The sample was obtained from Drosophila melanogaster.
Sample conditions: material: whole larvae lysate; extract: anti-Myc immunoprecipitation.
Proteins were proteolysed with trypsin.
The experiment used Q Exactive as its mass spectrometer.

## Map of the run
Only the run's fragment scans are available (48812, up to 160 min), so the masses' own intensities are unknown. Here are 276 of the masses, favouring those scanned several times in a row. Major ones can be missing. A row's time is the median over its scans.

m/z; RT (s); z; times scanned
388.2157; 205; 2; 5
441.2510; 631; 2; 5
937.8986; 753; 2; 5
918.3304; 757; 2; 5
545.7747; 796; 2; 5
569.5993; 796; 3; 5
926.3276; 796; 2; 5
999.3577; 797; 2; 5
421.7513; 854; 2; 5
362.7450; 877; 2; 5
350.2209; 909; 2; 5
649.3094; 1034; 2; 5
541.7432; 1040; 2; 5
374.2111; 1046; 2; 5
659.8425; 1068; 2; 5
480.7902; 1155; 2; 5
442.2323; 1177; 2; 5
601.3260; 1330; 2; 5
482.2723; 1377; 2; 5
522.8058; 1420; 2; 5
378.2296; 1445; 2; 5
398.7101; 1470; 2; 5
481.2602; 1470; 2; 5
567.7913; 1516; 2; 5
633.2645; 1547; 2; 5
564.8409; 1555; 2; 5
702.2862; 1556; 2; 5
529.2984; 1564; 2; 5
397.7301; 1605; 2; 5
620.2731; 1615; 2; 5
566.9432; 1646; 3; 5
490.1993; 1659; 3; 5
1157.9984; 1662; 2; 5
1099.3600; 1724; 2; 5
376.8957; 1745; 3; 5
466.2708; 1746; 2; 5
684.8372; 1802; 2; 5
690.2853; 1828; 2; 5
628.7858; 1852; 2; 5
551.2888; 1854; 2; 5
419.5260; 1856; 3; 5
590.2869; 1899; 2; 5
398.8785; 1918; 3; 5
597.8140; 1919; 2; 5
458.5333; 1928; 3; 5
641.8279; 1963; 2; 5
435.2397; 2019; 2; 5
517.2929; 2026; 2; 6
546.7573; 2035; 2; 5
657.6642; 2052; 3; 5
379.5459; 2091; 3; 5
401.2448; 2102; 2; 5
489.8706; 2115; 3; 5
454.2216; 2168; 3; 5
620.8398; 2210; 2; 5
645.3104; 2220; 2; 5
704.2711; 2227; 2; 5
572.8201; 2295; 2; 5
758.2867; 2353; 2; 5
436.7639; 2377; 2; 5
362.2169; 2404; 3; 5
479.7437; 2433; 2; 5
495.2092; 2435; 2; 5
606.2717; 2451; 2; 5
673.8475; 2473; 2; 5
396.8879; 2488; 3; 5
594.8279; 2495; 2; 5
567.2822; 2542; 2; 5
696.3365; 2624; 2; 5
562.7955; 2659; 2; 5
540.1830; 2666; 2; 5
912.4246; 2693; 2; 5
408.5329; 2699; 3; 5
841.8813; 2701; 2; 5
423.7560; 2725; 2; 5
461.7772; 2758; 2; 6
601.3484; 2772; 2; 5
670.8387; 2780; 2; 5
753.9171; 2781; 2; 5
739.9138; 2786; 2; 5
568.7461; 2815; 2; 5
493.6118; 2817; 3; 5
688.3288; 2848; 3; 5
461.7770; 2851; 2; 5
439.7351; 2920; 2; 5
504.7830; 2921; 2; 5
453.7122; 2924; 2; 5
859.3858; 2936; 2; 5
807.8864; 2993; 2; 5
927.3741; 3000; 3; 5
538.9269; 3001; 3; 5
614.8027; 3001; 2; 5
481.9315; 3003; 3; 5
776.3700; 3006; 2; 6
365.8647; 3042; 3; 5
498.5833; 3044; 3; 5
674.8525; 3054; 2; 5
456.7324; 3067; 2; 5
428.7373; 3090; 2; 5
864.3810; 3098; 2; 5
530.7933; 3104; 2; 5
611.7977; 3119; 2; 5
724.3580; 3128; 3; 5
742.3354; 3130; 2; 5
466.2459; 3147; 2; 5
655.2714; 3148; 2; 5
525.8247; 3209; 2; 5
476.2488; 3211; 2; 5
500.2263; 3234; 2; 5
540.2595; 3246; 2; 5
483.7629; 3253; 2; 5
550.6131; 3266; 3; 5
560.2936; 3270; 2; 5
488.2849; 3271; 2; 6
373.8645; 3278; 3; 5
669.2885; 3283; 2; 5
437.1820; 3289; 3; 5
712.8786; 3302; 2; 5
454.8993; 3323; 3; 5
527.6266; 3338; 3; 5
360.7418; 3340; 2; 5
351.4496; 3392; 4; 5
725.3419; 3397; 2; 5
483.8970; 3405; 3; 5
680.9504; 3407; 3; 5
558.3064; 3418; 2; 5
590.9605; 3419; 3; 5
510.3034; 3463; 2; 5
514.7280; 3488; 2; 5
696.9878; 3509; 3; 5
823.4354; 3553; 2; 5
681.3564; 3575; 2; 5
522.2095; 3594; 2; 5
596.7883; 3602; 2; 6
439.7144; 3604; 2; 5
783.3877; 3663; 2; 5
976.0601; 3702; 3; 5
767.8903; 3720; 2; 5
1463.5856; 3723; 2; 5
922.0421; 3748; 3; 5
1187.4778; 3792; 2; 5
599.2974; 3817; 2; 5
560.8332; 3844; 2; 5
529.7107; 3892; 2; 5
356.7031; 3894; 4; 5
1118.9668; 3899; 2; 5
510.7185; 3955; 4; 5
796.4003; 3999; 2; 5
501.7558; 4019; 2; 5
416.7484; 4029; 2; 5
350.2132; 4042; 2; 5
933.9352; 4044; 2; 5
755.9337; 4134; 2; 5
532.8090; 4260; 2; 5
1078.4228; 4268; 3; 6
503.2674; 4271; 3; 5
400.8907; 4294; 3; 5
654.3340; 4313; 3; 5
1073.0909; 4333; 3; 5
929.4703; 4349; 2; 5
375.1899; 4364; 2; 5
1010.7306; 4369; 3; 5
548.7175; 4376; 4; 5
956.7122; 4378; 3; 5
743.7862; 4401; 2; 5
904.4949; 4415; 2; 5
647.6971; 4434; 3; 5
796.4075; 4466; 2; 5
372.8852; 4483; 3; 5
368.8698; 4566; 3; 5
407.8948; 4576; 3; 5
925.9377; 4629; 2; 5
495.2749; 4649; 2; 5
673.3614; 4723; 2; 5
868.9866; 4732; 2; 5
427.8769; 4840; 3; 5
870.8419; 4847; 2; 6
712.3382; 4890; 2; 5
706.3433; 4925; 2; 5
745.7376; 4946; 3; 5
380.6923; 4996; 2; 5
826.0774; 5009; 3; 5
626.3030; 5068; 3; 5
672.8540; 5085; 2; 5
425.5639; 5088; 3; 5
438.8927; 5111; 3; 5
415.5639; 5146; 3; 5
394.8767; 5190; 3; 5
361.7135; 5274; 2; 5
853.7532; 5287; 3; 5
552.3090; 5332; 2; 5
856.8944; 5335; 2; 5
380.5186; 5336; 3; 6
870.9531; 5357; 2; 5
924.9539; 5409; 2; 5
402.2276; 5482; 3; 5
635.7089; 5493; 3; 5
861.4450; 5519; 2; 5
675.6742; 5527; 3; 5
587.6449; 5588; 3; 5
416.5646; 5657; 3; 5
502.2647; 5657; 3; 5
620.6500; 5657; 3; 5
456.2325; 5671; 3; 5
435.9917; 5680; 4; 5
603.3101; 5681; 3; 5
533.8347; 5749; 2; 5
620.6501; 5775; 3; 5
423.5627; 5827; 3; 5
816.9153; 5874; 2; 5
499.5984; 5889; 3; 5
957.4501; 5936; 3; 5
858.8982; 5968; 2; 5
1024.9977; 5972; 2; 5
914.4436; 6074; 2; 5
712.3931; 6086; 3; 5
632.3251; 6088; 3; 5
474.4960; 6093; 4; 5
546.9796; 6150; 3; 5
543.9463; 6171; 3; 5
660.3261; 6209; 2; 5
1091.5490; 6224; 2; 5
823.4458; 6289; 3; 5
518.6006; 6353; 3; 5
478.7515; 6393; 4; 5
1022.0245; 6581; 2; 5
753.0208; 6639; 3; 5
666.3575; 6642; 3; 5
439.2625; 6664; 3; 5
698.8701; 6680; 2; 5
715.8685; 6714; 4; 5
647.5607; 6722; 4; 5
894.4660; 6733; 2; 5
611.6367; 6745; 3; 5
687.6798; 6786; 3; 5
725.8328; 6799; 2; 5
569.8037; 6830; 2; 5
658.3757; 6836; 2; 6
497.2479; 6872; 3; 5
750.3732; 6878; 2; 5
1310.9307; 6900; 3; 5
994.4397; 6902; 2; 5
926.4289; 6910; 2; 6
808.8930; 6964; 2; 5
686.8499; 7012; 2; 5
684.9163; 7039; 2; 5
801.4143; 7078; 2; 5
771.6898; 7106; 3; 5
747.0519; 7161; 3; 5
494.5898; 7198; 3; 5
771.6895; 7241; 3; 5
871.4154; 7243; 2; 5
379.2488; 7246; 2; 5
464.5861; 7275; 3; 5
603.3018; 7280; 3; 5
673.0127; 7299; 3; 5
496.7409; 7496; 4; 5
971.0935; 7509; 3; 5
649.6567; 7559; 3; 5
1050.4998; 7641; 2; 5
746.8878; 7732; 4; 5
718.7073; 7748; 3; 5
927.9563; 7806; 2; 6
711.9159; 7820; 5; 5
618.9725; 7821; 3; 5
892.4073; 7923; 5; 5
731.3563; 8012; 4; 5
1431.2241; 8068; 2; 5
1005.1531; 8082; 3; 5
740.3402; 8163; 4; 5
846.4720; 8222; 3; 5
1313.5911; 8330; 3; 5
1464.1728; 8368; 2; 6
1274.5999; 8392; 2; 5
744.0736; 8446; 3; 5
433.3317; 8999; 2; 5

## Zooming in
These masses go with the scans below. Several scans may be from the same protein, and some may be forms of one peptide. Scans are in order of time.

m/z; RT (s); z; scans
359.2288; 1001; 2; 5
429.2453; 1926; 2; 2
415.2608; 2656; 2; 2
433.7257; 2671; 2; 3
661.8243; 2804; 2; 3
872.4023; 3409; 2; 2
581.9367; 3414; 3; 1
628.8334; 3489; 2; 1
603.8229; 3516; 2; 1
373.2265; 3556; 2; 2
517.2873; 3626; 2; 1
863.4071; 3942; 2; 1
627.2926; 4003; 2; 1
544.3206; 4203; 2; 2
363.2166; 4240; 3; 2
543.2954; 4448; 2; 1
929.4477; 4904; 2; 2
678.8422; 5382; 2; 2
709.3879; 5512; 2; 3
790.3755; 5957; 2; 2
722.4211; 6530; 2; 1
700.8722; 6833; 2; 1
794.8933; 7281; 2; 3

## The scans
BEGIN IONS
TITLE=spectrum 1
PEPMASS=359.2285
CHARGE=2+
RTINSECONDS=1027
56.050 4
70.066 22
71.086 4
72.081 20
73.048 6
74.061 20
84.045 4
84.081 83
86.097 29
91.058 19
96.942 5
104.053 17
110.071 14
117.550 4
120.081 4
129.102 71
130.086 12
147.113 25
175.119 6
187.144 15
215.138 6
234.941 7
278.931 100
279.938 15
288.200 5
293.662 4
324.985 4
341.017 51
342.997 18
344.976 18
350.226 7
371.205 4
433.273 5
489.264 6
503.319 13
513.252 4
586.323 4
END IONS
Fragment matches: none made
Assignment: none found

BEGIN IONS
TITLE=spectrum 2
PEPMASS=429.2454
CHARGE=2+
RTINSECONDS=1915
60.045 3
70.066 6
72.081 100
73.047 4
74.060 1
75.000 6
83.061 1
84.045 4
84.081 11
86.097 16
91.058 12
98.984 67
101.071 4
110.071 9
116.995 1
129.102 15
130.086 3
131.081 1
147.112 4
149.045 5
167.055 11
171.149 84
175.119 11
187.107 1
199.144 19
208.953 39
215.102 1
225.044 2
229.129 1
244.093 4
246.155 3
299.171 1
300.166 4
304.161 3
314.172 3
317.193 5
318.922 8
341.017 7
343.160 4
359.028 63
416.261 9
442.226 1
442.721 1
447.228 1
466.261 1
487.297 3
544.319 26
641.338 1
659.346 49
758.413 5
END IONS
Fragment matches: y1 +R (175.12); y2 +A (246.16); y3 +A (317.19); y4 +V (416.26); y5 +A (487.30); y6 +G (544.32); y7 +D (659.35); y8 +V (758.41); b2 +VV (199.14); b3 +D (314.17); b5 +GA (442.23); y2-17 (229.13); y3-17 (300.17); y7-18 (641.34); a2 (171.15); int(VD-28) (187.11); int(VD) (215.10); int(DGA) (244.09); int(GAVA) (299.17); int(VDGA) (343.16); imm(V) (72.08)
Assignment: VVDGAVAAR, almost certain, 99%
From: dihydrolipoyllysine-residue acetyltransferase (Dlat, Q9VM14)

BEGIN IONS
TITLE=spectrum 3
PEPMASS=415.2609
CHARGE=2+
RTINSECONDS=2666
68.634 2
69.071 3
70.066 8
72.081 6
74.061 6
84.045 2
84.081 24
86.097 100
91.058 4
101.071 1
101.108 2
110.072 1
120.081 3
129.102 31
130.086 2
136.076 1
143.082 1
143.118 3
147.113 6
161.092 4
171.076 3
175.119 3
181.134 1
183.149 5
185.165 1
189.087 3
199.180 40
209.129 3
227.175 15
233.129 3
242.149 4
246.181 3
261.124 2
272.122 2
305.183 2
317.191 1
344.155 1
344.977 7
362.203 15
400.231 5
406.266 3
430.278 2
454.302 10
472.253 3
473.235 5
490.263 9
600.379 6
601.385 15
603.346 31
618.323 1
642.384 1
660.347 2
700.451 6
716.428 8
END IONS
Fragment matches: y1 +K (147.11); y3 +GT (305.18); y4 +G (362.20); y5 +Q (490.26); y6 +I (603.35); y7 +L (716.43); b2 +IL (227.18); y1-18 (129.10); y1-17 (130.09); y5-18 (472.25); y5-17 (473.24); a2 (199.18); int(IQ) (242.15); int(QGGT) (344.16); imm(T) (74.06); imm(Q-17) (84.05); imm(K-17) (84.08); imm(L/I) (86.10); imm(Q) (101.07); imm(K) (101.11)
Assignment: ILIQGGTK, almost certain, 99%
From: dihydrolipoyllysine-residue acetyltransferase (Dlat, Q9VM14)

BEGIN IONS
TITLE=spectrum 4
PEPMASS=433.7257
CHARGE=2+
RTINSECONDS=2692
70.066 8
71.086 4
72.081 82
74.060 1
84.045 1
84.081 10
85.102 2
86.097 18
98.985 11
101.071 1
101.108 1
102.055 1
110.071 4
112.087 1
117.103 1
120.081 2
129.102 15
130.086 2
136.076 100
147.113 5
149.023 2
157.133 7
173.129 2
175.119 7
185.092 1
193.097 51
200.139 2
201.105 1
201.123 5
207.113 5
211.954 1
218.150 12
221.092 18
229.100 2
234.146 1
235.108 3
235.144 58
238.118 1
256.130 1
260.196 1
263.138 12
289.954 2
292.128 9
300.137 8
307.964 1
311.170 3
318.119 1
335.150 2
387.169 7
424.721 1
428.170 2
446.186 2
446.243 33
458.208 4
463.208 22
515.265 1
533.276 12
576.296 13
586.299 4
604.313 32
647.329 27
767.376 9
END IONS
Fragment matches: y1 +K (147.11); y2 +A (218.15); y4 +PM (446.24); y5 +S (533.28); y6 +A (604.31); y7 +Y (767.38); b2 +VY (263.14); y1-18 (129.10); y1-17 (130.09); y2-18 (200.14); y2-17 (201.12); y5-18 (515.27); y6-18 (586.30); a2 (235.14); precursor-18^2 (424.72); int(SP) (185.09); int(PM-28) (201.11); int(YA-28) (207.11); int(PM) (229.10); int(YA) (235.11); int(ASP-18) (238.12); int(ASP) (256.13); int(PMA) (300.14); int(ASPM) (387.17); imm(P) (70.07); imm(V) (72.08); imm(K-17) (84.08); imm(K) (101.11); imm(Y) (136.08)
Assignment: VYASPMAK, almost certain, 99%
From: dihydrolipoyllysine-residue acetyltransferase (Dlat, Q9VM14)
Looks chimeric with: GYAIQC(cam)R [z=2] - y1 (175.12); b2 (221.09); b3 (292.13); y2 (335.15); y3 (463.21); y4 (576.30); y5 (647.33)

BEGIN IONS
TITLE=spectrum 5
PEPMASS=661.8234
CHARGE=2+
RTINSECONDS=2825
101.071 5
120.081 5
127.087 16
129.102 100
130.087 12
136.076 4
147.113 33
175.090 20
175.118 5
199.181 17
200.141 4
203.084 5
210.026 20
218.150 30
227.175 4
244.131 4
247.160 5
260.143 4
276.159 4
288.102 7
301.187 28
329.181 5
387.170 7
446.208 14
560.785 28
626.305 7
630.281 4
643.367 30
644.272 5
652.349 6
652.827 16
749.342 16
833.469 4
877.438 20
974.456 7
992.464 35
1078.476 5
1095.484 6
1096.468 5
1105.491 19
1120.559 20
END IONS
Fragment matches: y1 +K (147.11); y2 +A (218.15); y6 (749.34); y7 +K (877.44); y8 +D (992.46); y9 +K (1120.56); y9^2 (560.79); y10^2 +M (626.31); b2 +AM (203.08); b4 +KD (446.21); b9 (1105.49); y1-18 (129.10); y1-17 (130.09); y3-18 (329.18); y8-18 (974.46); a2 (175.09); precursor-18^2 (652.83); int(MK) (260.14)
Assignment: AMKDKSEWEAK, almost certain, 99%
From: High mobility group protein D (HmgD, Q05783)

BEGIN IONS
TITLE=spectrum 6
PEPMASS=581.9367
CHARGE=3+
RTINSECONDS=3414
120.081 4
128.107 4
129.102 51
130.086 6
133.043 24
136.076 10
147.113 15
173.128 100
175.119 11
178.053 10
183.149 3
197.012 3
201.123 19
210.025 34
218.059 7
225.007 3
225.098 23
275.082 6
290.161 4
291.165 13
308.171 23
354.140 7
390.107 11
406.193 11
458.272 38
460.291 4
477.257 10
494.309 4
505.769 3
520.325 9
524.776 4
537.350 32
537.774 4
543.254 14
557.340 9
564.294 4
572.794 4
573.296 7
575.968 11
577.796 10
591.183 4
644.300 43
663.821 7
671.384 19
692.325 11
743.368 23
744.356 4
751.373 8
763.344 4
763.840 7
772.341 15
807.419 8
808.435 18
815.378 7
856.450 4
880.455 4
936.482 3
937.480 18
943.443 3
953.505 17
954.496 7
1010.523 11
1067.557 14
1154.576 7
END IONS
Fragment matches: y1 +K (147.11); y3 +GS (291.17); y4 +D (406.19); y5 +H (543.25); y6 +T (644.30); y7 +V (743.37); y8 +L (856.45); y9 +P (953.51); y9^2 (477.26); y10 +G (1010.52); y10^2 (505.77); y11 +G (1067.56); y12 +S (1154.58); y12^2 (577.80); y14^2 +GD (663.82); y15^2 +G (692.33); y16^2 +C(cam) (772.34); b2 +SI (201.12); y1-18 (129.10); y1-17 (130.09); y9-17 (936.48); y16-18^2 (763.34); y16-17^2 (763.84); a2 (173.13); int(C(cam)G) (218.06); int(C(cam)GG) (275.08); int(THD) (354.14); int(C(cam)GGD) (390.11); imm(C(cam)) (133.04)
Assignment: SIC(cam)GGDSGGPLVTHDGSK, almost certain, 99%
From: Jonah 25Biii (Jon25Biii, Q9VMX9)
Looks chimeric with: KLEEDEAQKNVPVSR [z=3] - y1 (175.12); y4 (458.27); y5 (557.34); y6 (671.38); b7 (815.38)

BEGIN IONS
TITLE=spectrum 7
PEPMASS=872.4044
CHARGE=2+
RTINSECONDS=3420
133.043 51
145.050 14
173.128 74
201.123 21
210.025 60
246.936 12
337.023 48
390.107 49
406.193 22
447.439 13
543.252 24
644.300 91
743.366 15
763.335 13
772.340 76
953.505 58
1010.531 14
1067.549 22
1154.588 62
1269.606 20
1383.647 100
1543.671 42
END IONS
Same neutral mass as scan 6, in a different charge state and at about the same time. Shared peaks include that scan's y5, y6, y7, y9, y10, y11, y12 and y16^2.
Fragment matches: y4 (406.19); y5 +H (543.25); y6 +T (644.30); y7 +V (743.37); y9 +PL (953.51); y10 +G (1010.53); y11 +G (1067.55); y12 +S (1154.59); y13 +D (1269.61); y15 +GG (1383.65); y16 +C(cam) (1543.67); y16^2 (772.34); b2 +SI (201.12); y16-18^2 (763.34); a2 (173.13); int(C(cam)GGD) (390.11); imm(C(cam)) (133.04)
Assignment: SIC(cam)GGDSGGPLVTHDGSK, almost certain, 99%
From: Jonah 25Biii (Jon25Biii, Q9VMX9)

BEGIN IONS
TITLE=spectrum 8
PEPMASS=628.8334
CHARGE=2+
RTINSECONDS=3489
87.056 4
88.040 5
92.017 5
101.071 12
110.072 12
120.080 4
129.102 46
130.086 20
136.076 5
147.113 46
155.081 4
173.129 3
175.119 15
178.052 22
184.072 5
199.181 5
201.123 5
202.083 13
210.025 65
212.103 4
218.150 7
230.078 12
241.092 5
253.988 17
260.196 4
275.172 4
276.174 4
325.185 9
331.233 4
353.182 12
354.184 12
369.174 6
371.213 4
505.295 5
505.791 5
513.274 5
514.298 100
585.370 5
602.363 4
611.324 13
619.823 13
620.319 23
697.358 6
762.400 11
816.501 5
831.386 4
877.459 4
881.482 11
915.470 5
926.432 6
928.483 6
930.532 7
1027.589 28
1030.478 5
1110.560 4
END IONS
Fragment matches: y1 +K (147.11); y2 +A (218.15); y3 +L (331.23); y5 +RD (602.36); y7 +TI (816.50); y8 +N (930.53); y9 +P (1027.59); y9^2 (514.30); b2 +ND (230.08); b8 (926.43); b10 +LA (1110.56); y1-18 (129.10); y1-17 (130.09); y2-17 (201.12); y9-18^2 (505.30); y9-17^2 (505.79); a1 (87.06); a2 (202.08); precursor-18^2 (619.82); precursor-17^2 (620.32); int(PN) (212.10); int(PNTIRD) (697.36); imm(D) (88.04)
Assignment: NDPNTIRDLAK, almost certain, 99%
From: Ras-like GTP-binding protein Rho1 (Rho1, P48148)

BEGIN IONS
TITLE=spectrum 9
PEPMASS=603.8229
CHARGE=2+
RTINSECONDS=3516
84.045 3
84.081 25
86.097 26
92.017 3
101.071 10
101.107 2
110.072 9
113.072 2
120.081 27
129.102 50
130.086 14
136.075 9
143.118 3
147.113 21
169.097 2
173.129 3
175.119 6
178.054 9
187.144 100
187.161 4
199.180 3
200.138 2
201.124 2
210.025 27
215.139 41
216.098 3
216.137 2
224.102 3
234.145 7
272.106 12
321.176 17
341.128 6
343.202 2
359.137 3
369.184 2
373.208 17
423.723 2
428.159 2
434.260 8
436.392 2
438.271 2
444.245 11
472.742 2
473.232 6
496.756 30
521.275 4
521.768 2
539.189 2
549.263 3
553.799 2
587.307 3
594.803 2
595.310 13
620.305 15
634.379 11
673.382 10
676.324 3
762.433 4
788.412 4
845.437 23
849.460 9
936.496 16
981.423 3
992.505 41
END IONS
Fragment matches: y1 +K (147.11); y3 +PE (373.21); y4 +A (444.25); y6 +TK (673.38); y7 +D (788.41); y8 +G (845.44); y9 +F (992.51); y9^2 (496.76); b2 +TL (215.14); y1-18 (129.10); y1-17 (130.09); b10-18^2 (521.77); a2 (187.14); precursor-17^2 (595.31); int(AP) (169.10); int(KA) (200.14); imm(E-18) (84.05); imm(K-17) (84.08); imm(L/I) (86.10); imm(K) (101.11); imm(F) (120.08)
Assignment: TLFGDTKAPEK, almost certain, 99%
From: RE14391p (Sec63, Q9VS57)

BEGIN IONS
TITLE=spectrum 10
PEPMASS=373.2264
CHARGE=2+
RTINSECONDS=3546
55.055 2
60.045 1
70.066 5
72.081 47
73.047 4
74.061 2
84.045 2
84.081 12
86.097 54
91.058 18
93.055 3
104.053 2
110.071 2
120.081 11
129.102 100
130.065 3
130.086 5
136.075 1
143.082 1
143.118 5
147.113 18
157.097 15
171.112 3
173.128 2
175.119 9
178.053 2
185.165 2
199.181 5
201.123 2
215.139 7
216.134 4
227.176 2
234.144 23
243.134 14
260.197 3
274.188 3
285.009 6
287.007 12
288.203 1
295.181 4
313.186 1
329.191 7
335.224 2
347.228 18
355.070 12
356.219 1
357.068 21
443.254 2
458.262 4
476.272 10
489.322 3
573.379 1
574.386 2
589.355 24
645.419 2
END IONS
Fragment matches: y1 +K (147.11); y2 +S (234.14); y3 +I (347.23); y4 +E (476.27); y5 +L (589.36); y5^2 (295.18); b2 +GV (157.10); y1-17 (130.09); y2-18 (216.13); y4-18 (458.26); a2 (129.10); int(IS-28) (173.13); int(IS) (201.12); int(LE-28) (215.14); int(LE) (243.13); int(LEI) (356.22); imm(S) (60.05); imm(V) (72.08); imm(E-18) (84.05); imm(K-17) (84.08); imm(L/I) (86.10)
Assignment: GVLEISK, almost certain, 99%
From: dihydrolipoyllysine-residue acetyltransferase (Dlat, Q9VM14)

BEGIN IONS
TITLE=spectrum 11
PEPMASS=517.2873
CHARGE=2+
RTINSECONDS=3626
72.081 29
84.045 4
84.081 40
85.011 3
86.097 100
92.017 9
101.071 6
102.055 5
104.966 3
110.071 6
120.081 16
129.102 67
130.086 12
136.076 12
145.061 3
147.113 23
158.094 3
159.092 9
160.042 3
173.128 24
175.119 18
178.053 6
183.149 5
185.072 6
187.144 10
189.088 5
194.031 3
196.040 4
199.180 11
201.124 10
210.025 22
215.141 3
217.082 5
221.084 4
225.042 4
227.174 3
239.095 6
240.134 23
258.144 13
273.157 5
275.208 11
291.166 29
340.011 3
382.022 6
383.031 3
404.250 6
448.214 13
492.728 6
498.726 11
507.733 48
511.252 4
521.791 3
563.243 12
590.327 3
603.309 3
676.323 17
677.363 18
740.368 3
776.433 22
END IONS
Fragment matches: y1 +K (147.11); y2 +K (275.21); y3 +E (404.25); y4 +W (590.33); y5 +S (677.36); y6 +V (776.43); b2 +GS (145.06); b3 +I (258.14); y1-18 (129.10); y1-17 (130.09); b3-18 (240.13); imm(V) (72.08); imm(E-18) (84.05); imm(K-17) (84.08); imm(L/I) (86.10); imm(E) (102.06); imm(W) (159.09)
Assignment: GSIVSWEKK, almost certain, 99%
From: dihydrolipoyllysine-residue acetyltransferase (Dlat, Q9VM14)

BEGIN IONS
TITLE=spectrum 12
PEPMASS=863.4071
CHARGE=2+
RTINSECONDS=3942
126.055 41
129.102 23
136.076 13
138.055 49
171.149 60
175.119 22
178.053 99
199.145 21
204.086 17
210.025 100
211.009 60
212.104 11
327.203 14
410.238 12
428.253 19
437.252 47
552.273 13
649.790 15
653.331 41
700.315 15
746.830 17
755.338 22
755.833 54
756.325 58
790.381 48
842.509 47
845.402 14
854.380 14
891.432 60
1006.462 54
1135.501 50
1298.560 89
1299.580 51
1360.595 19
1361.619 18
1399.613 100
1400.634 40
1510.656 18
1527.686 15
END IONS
Fragment matches: y1 +R (175.12); y3 +YV (437.25); y4 +D (552.27); y5 +T (653.33); y6 +H (790.38); y7 +T (891.43); y8 +D (1006.46); y9 +E (1135.50); y10 +Y (1298.56); y10^2 (649.79); y11 +T (1399.61); y11^2 (700.32); y12 +Q (1527.69); b2 +VV (199.15); b3 +Q (327.20); b4 +T (428.25); y12-17 (1510.66); y12-18^2 (755.34); y12-17^2 (755.83); b4-18 (410.24); a2 (171.15); imm(Y) (136.08)
Assignment: VVQTYEDTHTDYVR, almost certain, 99%
From: U3 small nucleolar RNA-associated protein 15 homolog (EG:25E8.3, O46069)

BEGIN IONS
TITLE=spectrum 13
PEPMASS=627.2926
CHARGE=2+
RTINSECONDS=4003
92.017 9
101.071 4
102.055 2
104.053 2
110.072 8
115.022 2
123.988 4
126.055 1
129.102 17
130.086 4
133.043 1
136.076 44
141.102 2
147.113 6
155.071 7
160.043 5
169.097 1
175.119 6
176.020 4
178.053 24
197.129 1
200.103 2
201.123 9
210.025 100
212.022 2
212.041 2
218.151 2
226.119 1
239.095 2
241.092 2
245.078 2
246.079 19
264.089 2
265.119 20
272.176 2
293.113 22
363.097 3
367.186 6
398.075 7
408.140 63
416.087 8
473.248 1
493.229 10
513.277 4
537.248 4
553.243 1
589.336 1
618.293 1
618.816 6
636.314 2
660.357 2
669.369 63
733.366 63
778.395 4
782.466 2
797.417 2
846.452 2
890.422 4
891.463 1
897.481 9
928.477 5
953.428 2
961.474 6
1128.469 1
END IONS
Fragment matches: y1 +R (175.12); y4 +TNM(ox) (537.25); y5 +V (636.31); y6 +P (733.37); y6^2 (367.19); y7 +I (846.45); y8 +D (961.47); b2 +YE (293.11); b3 +D (408.14); y4-64 (473.25); y6-64 (669.37); y8-64 (897.48); a2 (265.12); precursor-18^2 (618.29); imm(E) (102.06); imm(M) (104.05); imm(Y) (136.08)
Assignment: YEDIPVTNM(ox)R, almost certain, 99%
From: dihydrolipoyllysine-residue acetyltransferase (Dlat, Q9VM14)

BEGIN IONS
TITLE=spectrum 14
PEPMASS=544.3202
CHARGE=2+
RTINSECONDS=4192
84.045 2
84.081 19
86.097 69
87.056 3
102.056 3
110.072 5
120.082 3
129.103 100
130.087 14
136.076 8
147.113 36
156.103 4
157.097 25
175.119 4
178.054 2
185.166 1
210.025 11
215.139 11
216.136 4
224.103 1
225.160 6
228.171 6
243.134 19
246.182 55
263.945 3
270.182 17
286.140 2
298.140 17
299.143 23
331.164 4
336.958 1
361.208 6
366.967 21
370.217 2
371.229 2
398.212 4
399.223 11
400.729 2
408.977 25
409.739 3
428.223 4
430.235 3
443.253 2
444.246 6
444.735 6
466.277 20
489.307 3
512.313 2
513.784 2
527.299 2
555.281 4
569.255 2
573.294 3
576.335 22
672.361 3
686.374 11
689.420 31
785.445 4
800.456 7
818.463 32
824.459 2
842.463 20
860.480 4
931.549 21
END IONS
Against scan 10, this peptide measures about 342.19 Da heavier. The peaks in common include that scan's b2 and y1. Moved by the same mass, divided by the ion's charge: that scan's y2 to 576.34 (y5 here), y3 to 689.42 (y6 here), y4 to 818.46 (y7 here), y5 to 931.55 (y8 here), y5^2 to 466.28 (y8^2 here).
Fragment matches: y1 +K (147.11); y2 +V (246.18); y3 +D (361.21); y4 +K (489.31); y5 +S (576.34); y6 +I (689.42); y7 +E (818.46); y7^2 (409.74); y8 +L (931.55); y8^2 (466.28); b2 +GV (157.10); b3 +L (270.18); b4 +E (399.22); b5 +I (512.31); b8 +SKD (842.46); y1-17 (130.09); y2-18 (228.17); y7-18 (800.46); y7-18^2 (400.73); b8-18 (824.46); a2 (129.10); a4 (371.23); int(LE-28) (215.14); int(SK) (216.14); int(LE) (243.13); int(SKD) (331.16); int(LEIS) (443.25); int(ISKD) (444.25); imm(E-18) (84.05); imm(K-17) (84.08); imm(L/I) (86.10); imm(E) (102.06)
Assignment: GVLEISKDVK, almost certain, 99%
From: dihydrolipoyllysine-residue acetyltransferase (Dlat, Q9VM14)

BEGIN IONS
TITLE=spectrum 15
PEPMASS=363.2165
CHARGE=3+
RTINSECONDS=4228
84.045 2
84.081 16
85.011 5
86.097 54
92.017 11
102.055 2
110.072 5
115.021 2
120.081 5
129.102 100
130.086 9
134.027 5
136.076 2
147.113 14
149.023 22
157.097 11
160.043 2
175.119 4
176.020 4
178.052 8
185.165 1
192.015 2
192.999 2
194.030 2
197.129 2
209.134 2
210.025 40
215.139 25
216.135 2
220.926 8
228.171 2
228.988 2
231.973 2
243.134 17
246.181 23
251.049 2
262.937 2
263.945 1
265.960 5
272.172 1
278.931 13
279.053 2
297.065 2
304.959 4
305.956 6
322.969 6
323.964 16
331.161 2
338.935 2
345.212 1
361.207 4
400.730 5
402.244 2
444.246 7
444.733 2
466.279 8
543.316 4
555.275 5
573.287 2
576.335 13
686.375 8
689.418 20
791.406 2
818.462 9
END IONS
Same neutral mass as scan 14, at another charge. Shared peaks include that scan's b2, y1, y2, y3, y5, y6, y7 and y8^2.
Fragment matches: y1 +K (147.11); y2 +V (246.18); y3 +D (361.21); y5 +SK (576.34); y6 +I (689.42); y6^2 (345.21); y7 +E (818.46); y8^2 +L (466.28); b2 +GV (157.10); y1-17 (130.09); y2-18 (228.17); y7-18^2 (400.73); a2 (129.10); int(LE-28) (215.14); int(SK) (216.14); int(LE) (243.13); int(SKD) (331.16); int(ISKD) (444.25); imm(E-18) (84.05); imm(K-17) (84.08); imm(L/I) (86.10); imm(E) (102.06)
Assignment: GVLEISKDVK, almost certain, 99%
From: dihydrolipoyllysine-residue acetyltransferase (Dlat, Q9VM14)

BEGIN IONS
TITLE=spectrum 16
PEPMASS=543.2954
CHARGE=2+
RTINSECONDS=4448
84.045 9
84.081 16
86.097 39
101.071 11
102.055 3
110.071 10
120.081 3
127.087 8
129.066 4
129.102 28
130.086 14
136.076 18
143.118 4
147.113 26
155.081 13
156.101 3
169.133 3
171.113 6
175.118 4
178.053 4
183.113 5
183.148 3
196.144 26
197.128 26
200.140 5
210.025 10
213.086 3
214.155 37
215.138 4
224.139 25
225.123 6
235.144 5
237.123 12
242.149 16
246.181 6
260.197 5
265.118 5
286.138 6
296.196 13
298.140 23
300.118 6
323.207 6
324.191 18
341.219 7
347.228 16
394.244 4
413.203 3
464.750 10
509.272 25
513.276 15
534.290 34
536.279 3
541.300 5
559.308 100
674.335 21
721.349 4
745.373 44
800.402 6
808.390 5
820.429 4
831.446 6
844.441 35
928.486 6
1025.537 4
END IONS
Fragment matches: y1 +K (147.11); y2 +L (260.20); y3 +S (347.23); y5 +PD (559.31); y6 +D (674.34); y7 +A (745.37); y8 +V (844.44); b2 +QL (242.15); b3 +V (341.22); y1-18 (129.10); y1-17 (130.09); y5-18 (541.30); b2-18 (224.14); b2-17 (225.12); b3-18 (323.21); b3-17 (324.19); b4-18 (394.24); b5-18 (509.27); b7-18 (721.35); b8-18 (808.39); a1 (101.07); a2 (214.16); precursor-18^2 (534.29); int(VA-28) (143.12); int(VA) (171.11); int(DP) (213.09); int(VAD) (286.14); int(PDS) (300.12); int(PDSL) (413.20); imm(Q-17) (84.05); imm(K-17) (84.08); imm(L/I) (86.10)
Assignment: QLVADPDSLK, almost certain, 99%
From: dihydrolipoyllysine-residue acetyltransferase (Dlat, Q9VM14)

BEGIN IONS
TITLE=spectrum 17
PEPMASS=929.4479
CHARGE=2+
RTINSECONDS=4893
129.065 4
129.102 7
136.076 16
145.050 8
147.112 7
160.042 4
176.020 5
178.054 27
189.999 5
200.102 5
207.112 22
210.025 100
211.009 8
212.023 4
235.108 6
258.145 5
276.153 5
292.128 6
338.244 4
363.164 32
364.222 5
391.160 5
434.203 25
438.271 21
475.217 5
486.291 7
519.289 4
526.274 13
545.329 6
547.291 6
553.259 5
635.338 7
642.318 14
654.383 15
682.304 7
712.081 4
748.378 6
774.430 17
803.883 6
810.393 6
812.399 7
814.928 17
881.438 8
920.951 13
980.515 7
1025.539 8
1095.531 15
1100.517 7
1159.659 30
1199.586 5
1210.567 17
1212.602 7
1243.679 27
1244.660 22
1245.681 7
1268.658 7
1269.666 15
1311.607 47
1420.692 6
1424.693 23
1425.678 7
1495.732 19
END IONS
Fragment matches: y1 +K (147.11); y2 +E (276.15); y4 +NY (553.26); y5 +E (682.30); y6 +K (810.39); y7 +A (881.44); y8 +V (980.52); y9 +D (1095.53); y10 +D (1210.57); y11 +T (1311.61); y12 +L (1424.69); y13 +A (1495.73); y13^2 (748.38); y14^2 +Q (812.40); b2 +AY (235.11); b3 +Q (363.16); b4 +A (434.20); b5 +L (547.29); y1-18 (129.10); y2-18 (258.15); y14-17^2 (803.88); a2 (207.11); a5 (519.29); precursor-17^2 (920.95); imm(Y) (136.08)
Assignment: AYQALTDDVAKENYEK, almost certain, 99%
From: RE14391p (Sec63, Q9VS57)

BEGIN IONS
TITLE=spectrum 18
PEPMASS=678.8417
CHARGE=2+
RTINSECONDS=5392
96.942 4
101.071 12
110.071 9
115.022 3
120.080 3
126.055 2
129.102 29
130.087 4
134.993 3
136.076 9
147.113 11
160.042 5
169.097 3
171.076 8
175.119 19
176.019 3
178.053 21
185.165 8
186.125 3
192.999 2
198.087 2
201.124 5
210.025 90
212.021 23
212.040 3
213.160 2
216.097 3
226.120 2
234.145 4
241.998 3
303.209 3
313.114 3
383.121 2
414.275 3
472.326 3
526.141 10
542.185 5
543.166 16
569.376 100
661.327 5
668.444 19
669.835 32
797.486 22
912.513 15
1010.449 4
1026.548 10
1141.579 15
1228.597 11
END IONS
Fragment matches: y1 +R (175.12); y4 +ALI (472.33); y5 +P (569.38); y6 +V (668.44); y7 +E (797.49); y8 +D (912.51); y9 +N (1026.55); y10 +D (1141.58); b2 +QS (216.10); b2-18 (198.09); b3-18 (313.11); b5-18 (542.19); b5-17 (543.17); a1 (101.07); precursor-18^2 (669.84); int(PA) (169.10)
Assignment: QSDNDEVPALIR, almost certain, 99%
From: RE14391p (Sec63, Q9VS57)

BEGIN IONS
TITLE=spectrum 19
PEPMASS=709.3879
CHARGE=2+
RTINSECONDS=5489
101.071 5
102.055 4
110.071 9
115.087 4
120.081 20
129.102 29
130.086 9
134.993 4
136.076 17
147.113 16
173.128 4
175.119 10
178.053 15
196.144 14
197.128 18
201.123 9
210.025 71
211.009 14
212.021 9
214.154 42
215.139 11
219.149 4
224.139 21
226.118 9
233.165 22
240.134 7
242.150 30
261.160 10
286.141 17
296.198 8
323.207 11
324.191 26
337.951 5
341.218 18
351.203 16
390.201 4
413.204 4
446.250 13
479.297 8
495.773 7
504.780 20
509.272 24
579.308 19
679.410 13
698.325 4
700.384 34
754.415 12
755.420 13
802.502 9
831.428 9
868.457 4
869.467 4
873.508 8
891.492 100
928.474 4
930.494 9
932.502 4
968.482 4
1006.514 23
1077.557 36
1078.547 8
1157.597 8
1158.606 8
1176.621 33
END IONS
Relative to scan 16, this peptide measures about 332.18 Da heavier. Recurring here: scan 16's b2, b3 and y1. Moved by the same mass: scan 16's y3 to 679.41 (y6 here), y5 to 891.49 (y8 here), y6 to 1006.51 (y9 here), y7 to 1077.56 (y10 here), y8 to 1176.62 (y11 here).
Fragment matches: y1 +K (147.11); y3 +GF (351.20); y4 +K (479.30); y6 +SL (679.41); y8 +PD (891.49); y8^2 (446.25); y9 +D (1006.51); y10 +A (1077.56); y11 +V (1176.62); b2 +QL (242.15); b3 +V (341.22); y1-18 (129.10); y1-17 (130.09); y11-18 (1158.61); b2-18 (224.14); b3-18 (323.21); b3-17 (324.19); b5-18 (509.27); a1 (101.07); a2 (214.15); precursor-18^2 (700.38); int(SL-28) (173.13); int(SL) (201.12); int(VAD) (286.14); int(PDSL) (413.20); imm(F) (120.08)
Assignment: QLVADPDSLKGFK, almost certain, 99%
From: dihydrolipoyllysine-residue acetyltransferase (Dlat, Q9VM14)

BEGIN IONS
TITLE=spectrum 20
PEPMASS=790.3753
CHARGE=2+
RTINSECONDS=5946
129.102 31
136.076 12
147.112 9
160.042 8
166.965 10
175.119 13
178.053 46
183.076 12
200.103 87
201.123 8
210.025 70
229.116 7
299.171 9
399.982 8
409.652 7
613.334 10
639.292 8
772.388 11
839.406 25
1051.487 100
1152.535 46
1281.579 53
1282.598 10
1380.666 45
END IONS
Fragment matches: y1 +R (175.12); y4 +YWD (639.29); y6 +TV (839.41); y8 +PD (1051.49); y9 +T (1152.54); y10 +E (1281.58); y11 +V (1380.67); b2 +AQ (200.10); b3 +V (299.17); b2-17 (183.08); int(TV) (201.12); imm(Y) (136.08)
Assignment: AQVETPDTVYWDR, almost certain, 99%
From: U3 small nucleolar RNA-associated protein 15 homolog (EG:25E8.3, O46069)

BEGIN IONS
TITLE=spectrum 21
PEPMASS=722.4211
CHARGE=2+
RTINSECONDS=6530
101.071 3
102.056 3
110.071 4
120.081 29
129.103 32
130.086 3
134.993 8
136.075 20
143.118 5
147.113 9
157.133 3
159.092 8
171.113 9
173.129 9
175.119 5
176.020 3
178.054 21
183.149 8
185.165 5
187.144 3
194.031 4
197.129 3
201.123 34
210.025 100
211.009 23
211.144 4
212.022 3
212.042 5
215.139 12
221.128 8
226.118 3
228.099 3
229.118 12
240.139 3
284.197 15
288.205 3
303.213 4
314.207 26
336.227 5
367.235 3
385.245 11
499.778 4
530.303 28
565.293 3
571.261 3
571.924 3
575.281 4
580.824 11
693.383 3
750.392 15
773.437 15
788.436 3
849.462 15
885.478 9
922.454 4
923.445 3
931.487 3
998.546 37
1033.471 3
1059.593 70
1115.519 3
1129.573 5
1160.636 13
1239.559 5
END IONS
Fragment matches: y1 +K (147.11); y2 +R (303.21); y6 (750.39); y7 +V (849.46); y9 +PI (1059.59); y9^2 (530.30); y10 +T (1160.64); y10^2 (580.82); b2 +GL (171.11); b3 +I (284.20); b4 +T (385.25); y1-18 (129.10); y1-17 (130.09); b4-18 (367.24); a2 (143.12); imm(F) (120.08)
Assignment: GLITPIVFNADRK, almost certain, 99%
From: dihydrolipoyllysine-residue acetyltransferase (Dlat, Q9VM14)

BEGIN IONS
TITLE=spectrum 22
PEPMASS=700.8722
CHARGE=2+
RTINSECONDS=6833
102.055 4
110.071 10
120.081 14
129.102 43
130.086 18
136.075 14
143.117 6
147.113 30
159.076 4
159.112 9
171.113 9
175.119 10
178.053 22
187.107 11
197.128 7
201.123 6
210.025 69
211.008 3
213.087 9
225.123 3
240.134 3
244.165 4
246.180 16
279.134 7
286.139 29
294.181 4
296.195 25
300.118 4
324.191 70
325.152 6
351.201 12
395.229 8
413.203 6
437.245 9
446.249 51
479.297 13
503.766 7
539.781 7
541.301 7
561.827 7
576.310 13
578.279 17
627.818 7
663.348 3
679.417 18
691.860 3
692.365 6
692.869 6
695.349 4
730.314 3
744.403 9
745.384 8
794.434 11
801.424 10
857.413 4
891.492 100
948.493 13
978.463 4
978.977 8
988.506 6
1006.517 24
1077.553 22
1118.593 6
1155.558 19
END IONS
Relative to scan 19, the neutral mass is about 17.03 Da lighter. Shared peaks include scan 19's y1, y3, y4, y6, y8, y8^2, y9 and y10. Shifted by that mass: scan 19's b2 to 225.12, b3 to 324.19.
Fragment matches: y1 +K (147.11); y2 +F (294.18); y3 +G (351.20); y4 +K (479.30); y6 +SL (679.42); y7 +D (794.43); y8 +P (891.49); y8^2 (446.25); y9 +D (1006.52); y9^2 (503.77); y10 +A (1077.55); b2 +(pyro)-QL (225.12); b3 +V (324.19); b4 +A (395.23); b12^2 (627.82); y1-18 (129.10); y1-17 (130.09); y8-18^2 (437.25); y9-18 (988.51); a2 (197.13); a3 (296.20); precursor-17^2 (692.37); int(VA-28) (143.12); int(VA) (171.11); int(SL) (201.12); int(DP) (213.09); int(VAD) (286.14); int(PDS) (300.12); int(PDSL) (413.20); int(PDSLK) (541.30); imm(F) (120.08); precursor-17^2 13C (692.87)
Assignment: (pyro)-QLVADPDSLKGFK, almost certain, 99%
From: dihydrolipoyllysine-residue acetyltransferase (Dlat, Q9VM14)

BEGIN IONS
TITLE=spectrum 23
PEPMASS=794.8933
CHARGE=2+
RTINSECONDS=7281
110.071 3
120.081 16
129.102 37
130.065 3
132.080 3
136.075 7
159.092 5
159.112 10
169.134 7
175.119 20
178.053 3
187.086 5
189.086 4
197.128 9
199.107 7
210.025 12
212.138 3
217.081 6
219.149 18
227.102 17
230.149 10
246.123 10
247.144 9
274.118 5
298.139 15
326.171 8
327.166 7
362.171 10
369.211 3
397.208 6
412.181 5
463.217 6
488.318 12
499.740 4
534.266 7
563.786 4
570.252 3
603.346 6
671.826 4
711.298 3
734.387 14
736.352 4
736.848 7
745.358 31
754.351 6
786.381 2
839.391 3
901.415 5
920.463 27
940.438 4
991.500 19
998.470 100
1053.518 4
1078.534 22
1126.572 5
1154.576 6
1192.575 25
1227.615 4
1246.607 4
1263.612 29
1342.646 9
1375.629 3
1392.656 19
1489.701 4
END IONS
Fragment matches: y1 +R (175.12); y4 +TVI (488.32); y5 +D (603.35); y6 +M (734.39); y7 +W (920.46); y8 +A (991.50); y9 +S (1078.53); y10 +N (1192.58); y11 +A (1263.61); y12 +E (1392.66); y13 +P (1489.70); y13^2 (745.36); b2 +VP (197.13); b3 +E (326.17); b4 +A (397.21); y12-17 (1375.63); y13-18^2 (736.35); y13-17^2 (736.85); a2 (169.13); a4 (369.21); precursor-17^2 (786.38); int(DT-28) (189.09); int(PE-28) (199.11); int(DT) (217.08); int(PE) (227.10); int(PEA) (298.14); int(PEAN) (412.18); int(PEANSA) (570.25); imm(W) (159.09)
Assignment: VPEANSAWMDTVIR, almost certain, 99%
From: dihydrolipoyllysine-residue acetyltransferase (Dlat, Q9VM14)
Looks chimeric with: FVDTKPFGYPFDR [z=2] - b2 (247.14); b3 (362.17); b4 (463.22); y4 (534.27); y6 (754.35); y7 (901.42); y8 (998.47); y9 (1126.57); y10 (1227.62); y11 (1342.65)

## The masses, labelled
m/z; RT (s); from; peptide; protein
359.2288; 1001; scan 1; unknown; -
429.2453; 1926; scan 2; VVDGAVAAR; Dlat
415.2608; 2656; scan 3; ILIQGGTK; Dlat
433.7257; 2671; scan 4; VYASPMAK; Dlat
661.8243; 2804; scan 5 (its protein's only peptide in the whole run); AMKDKSEWEAK; HmgD (rests on one peptide)
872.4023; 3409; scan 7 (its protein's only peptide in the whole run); SIC(cam)GGDSGGPLVTHDGSK; Jon25Biii (rests on one peptide)
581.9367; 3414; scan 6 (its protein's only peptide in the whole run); SIC(cam)GGDSGGPLVTHDGSK; Jon25Biii (rests on one peptide)
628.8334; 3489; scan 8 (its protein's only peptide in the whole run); NDPNTIRDLAK; Rho1 (rests on one peptide)
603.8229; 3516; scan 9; TLFGDTKAPEK; Sec63
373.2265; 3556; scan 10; GVLEISK; Dlat
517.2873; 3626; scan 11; GSIVSWEKK; Dlat
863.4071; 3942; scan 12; VVQTYEDTHTDYVR; EG:25E8.3
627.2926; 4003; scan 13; YEDIPVTNM(ox)R; Dlat
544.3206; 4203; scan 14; GVLEISKDVK; Dlat
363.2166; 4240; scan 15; GVLEISKDVK; Dlat
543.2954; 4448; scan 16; QLVADPDSLK; Dlat
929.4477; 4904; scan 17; AYQALTDDVAKENYEK; Sec63
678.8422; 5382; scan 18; QSDNDEVPALIR; Sec63
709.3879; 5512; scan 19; QLVADPDSLKGFK; Dlat
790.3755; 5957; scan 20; AQVETPDTVYWDR; EG:25E8.3
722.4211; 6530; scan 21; GLITPIVFNADRK; Dlat
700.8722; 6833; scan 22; (pyro)-QLVADPDSLKGFK; Dlat
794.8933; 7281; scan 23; VPEANSAWMDTVIR; Dlat

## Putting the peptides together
- Scans 2, 3, 4, 10, 11, 13, 14, 15, 16, 19, 21, 22 and 23: 11 peptides of dihydrolipoyllysine-residue acetyltransferase (Dlat, Q9VM14). These scans cover residues 95-103, 137-144, 225-232, 283-292, 355-368, 384-406, 460-472 and 487-495 of its 512 residues.
- Scans 9, 17 and 18: 3 peptides of RE14391p (Sec63, Q9VS57). These scans cover residues 150-165, 270-281 and 480-490 of its 753 residues.
- Scans 12 and 20: 2 peptides of U3 small nucleolar RNA-associated protein 15 homolog (EG:25E8.3, O46069). These scans cover residues 17-29 and 157-170 of its 535 residues.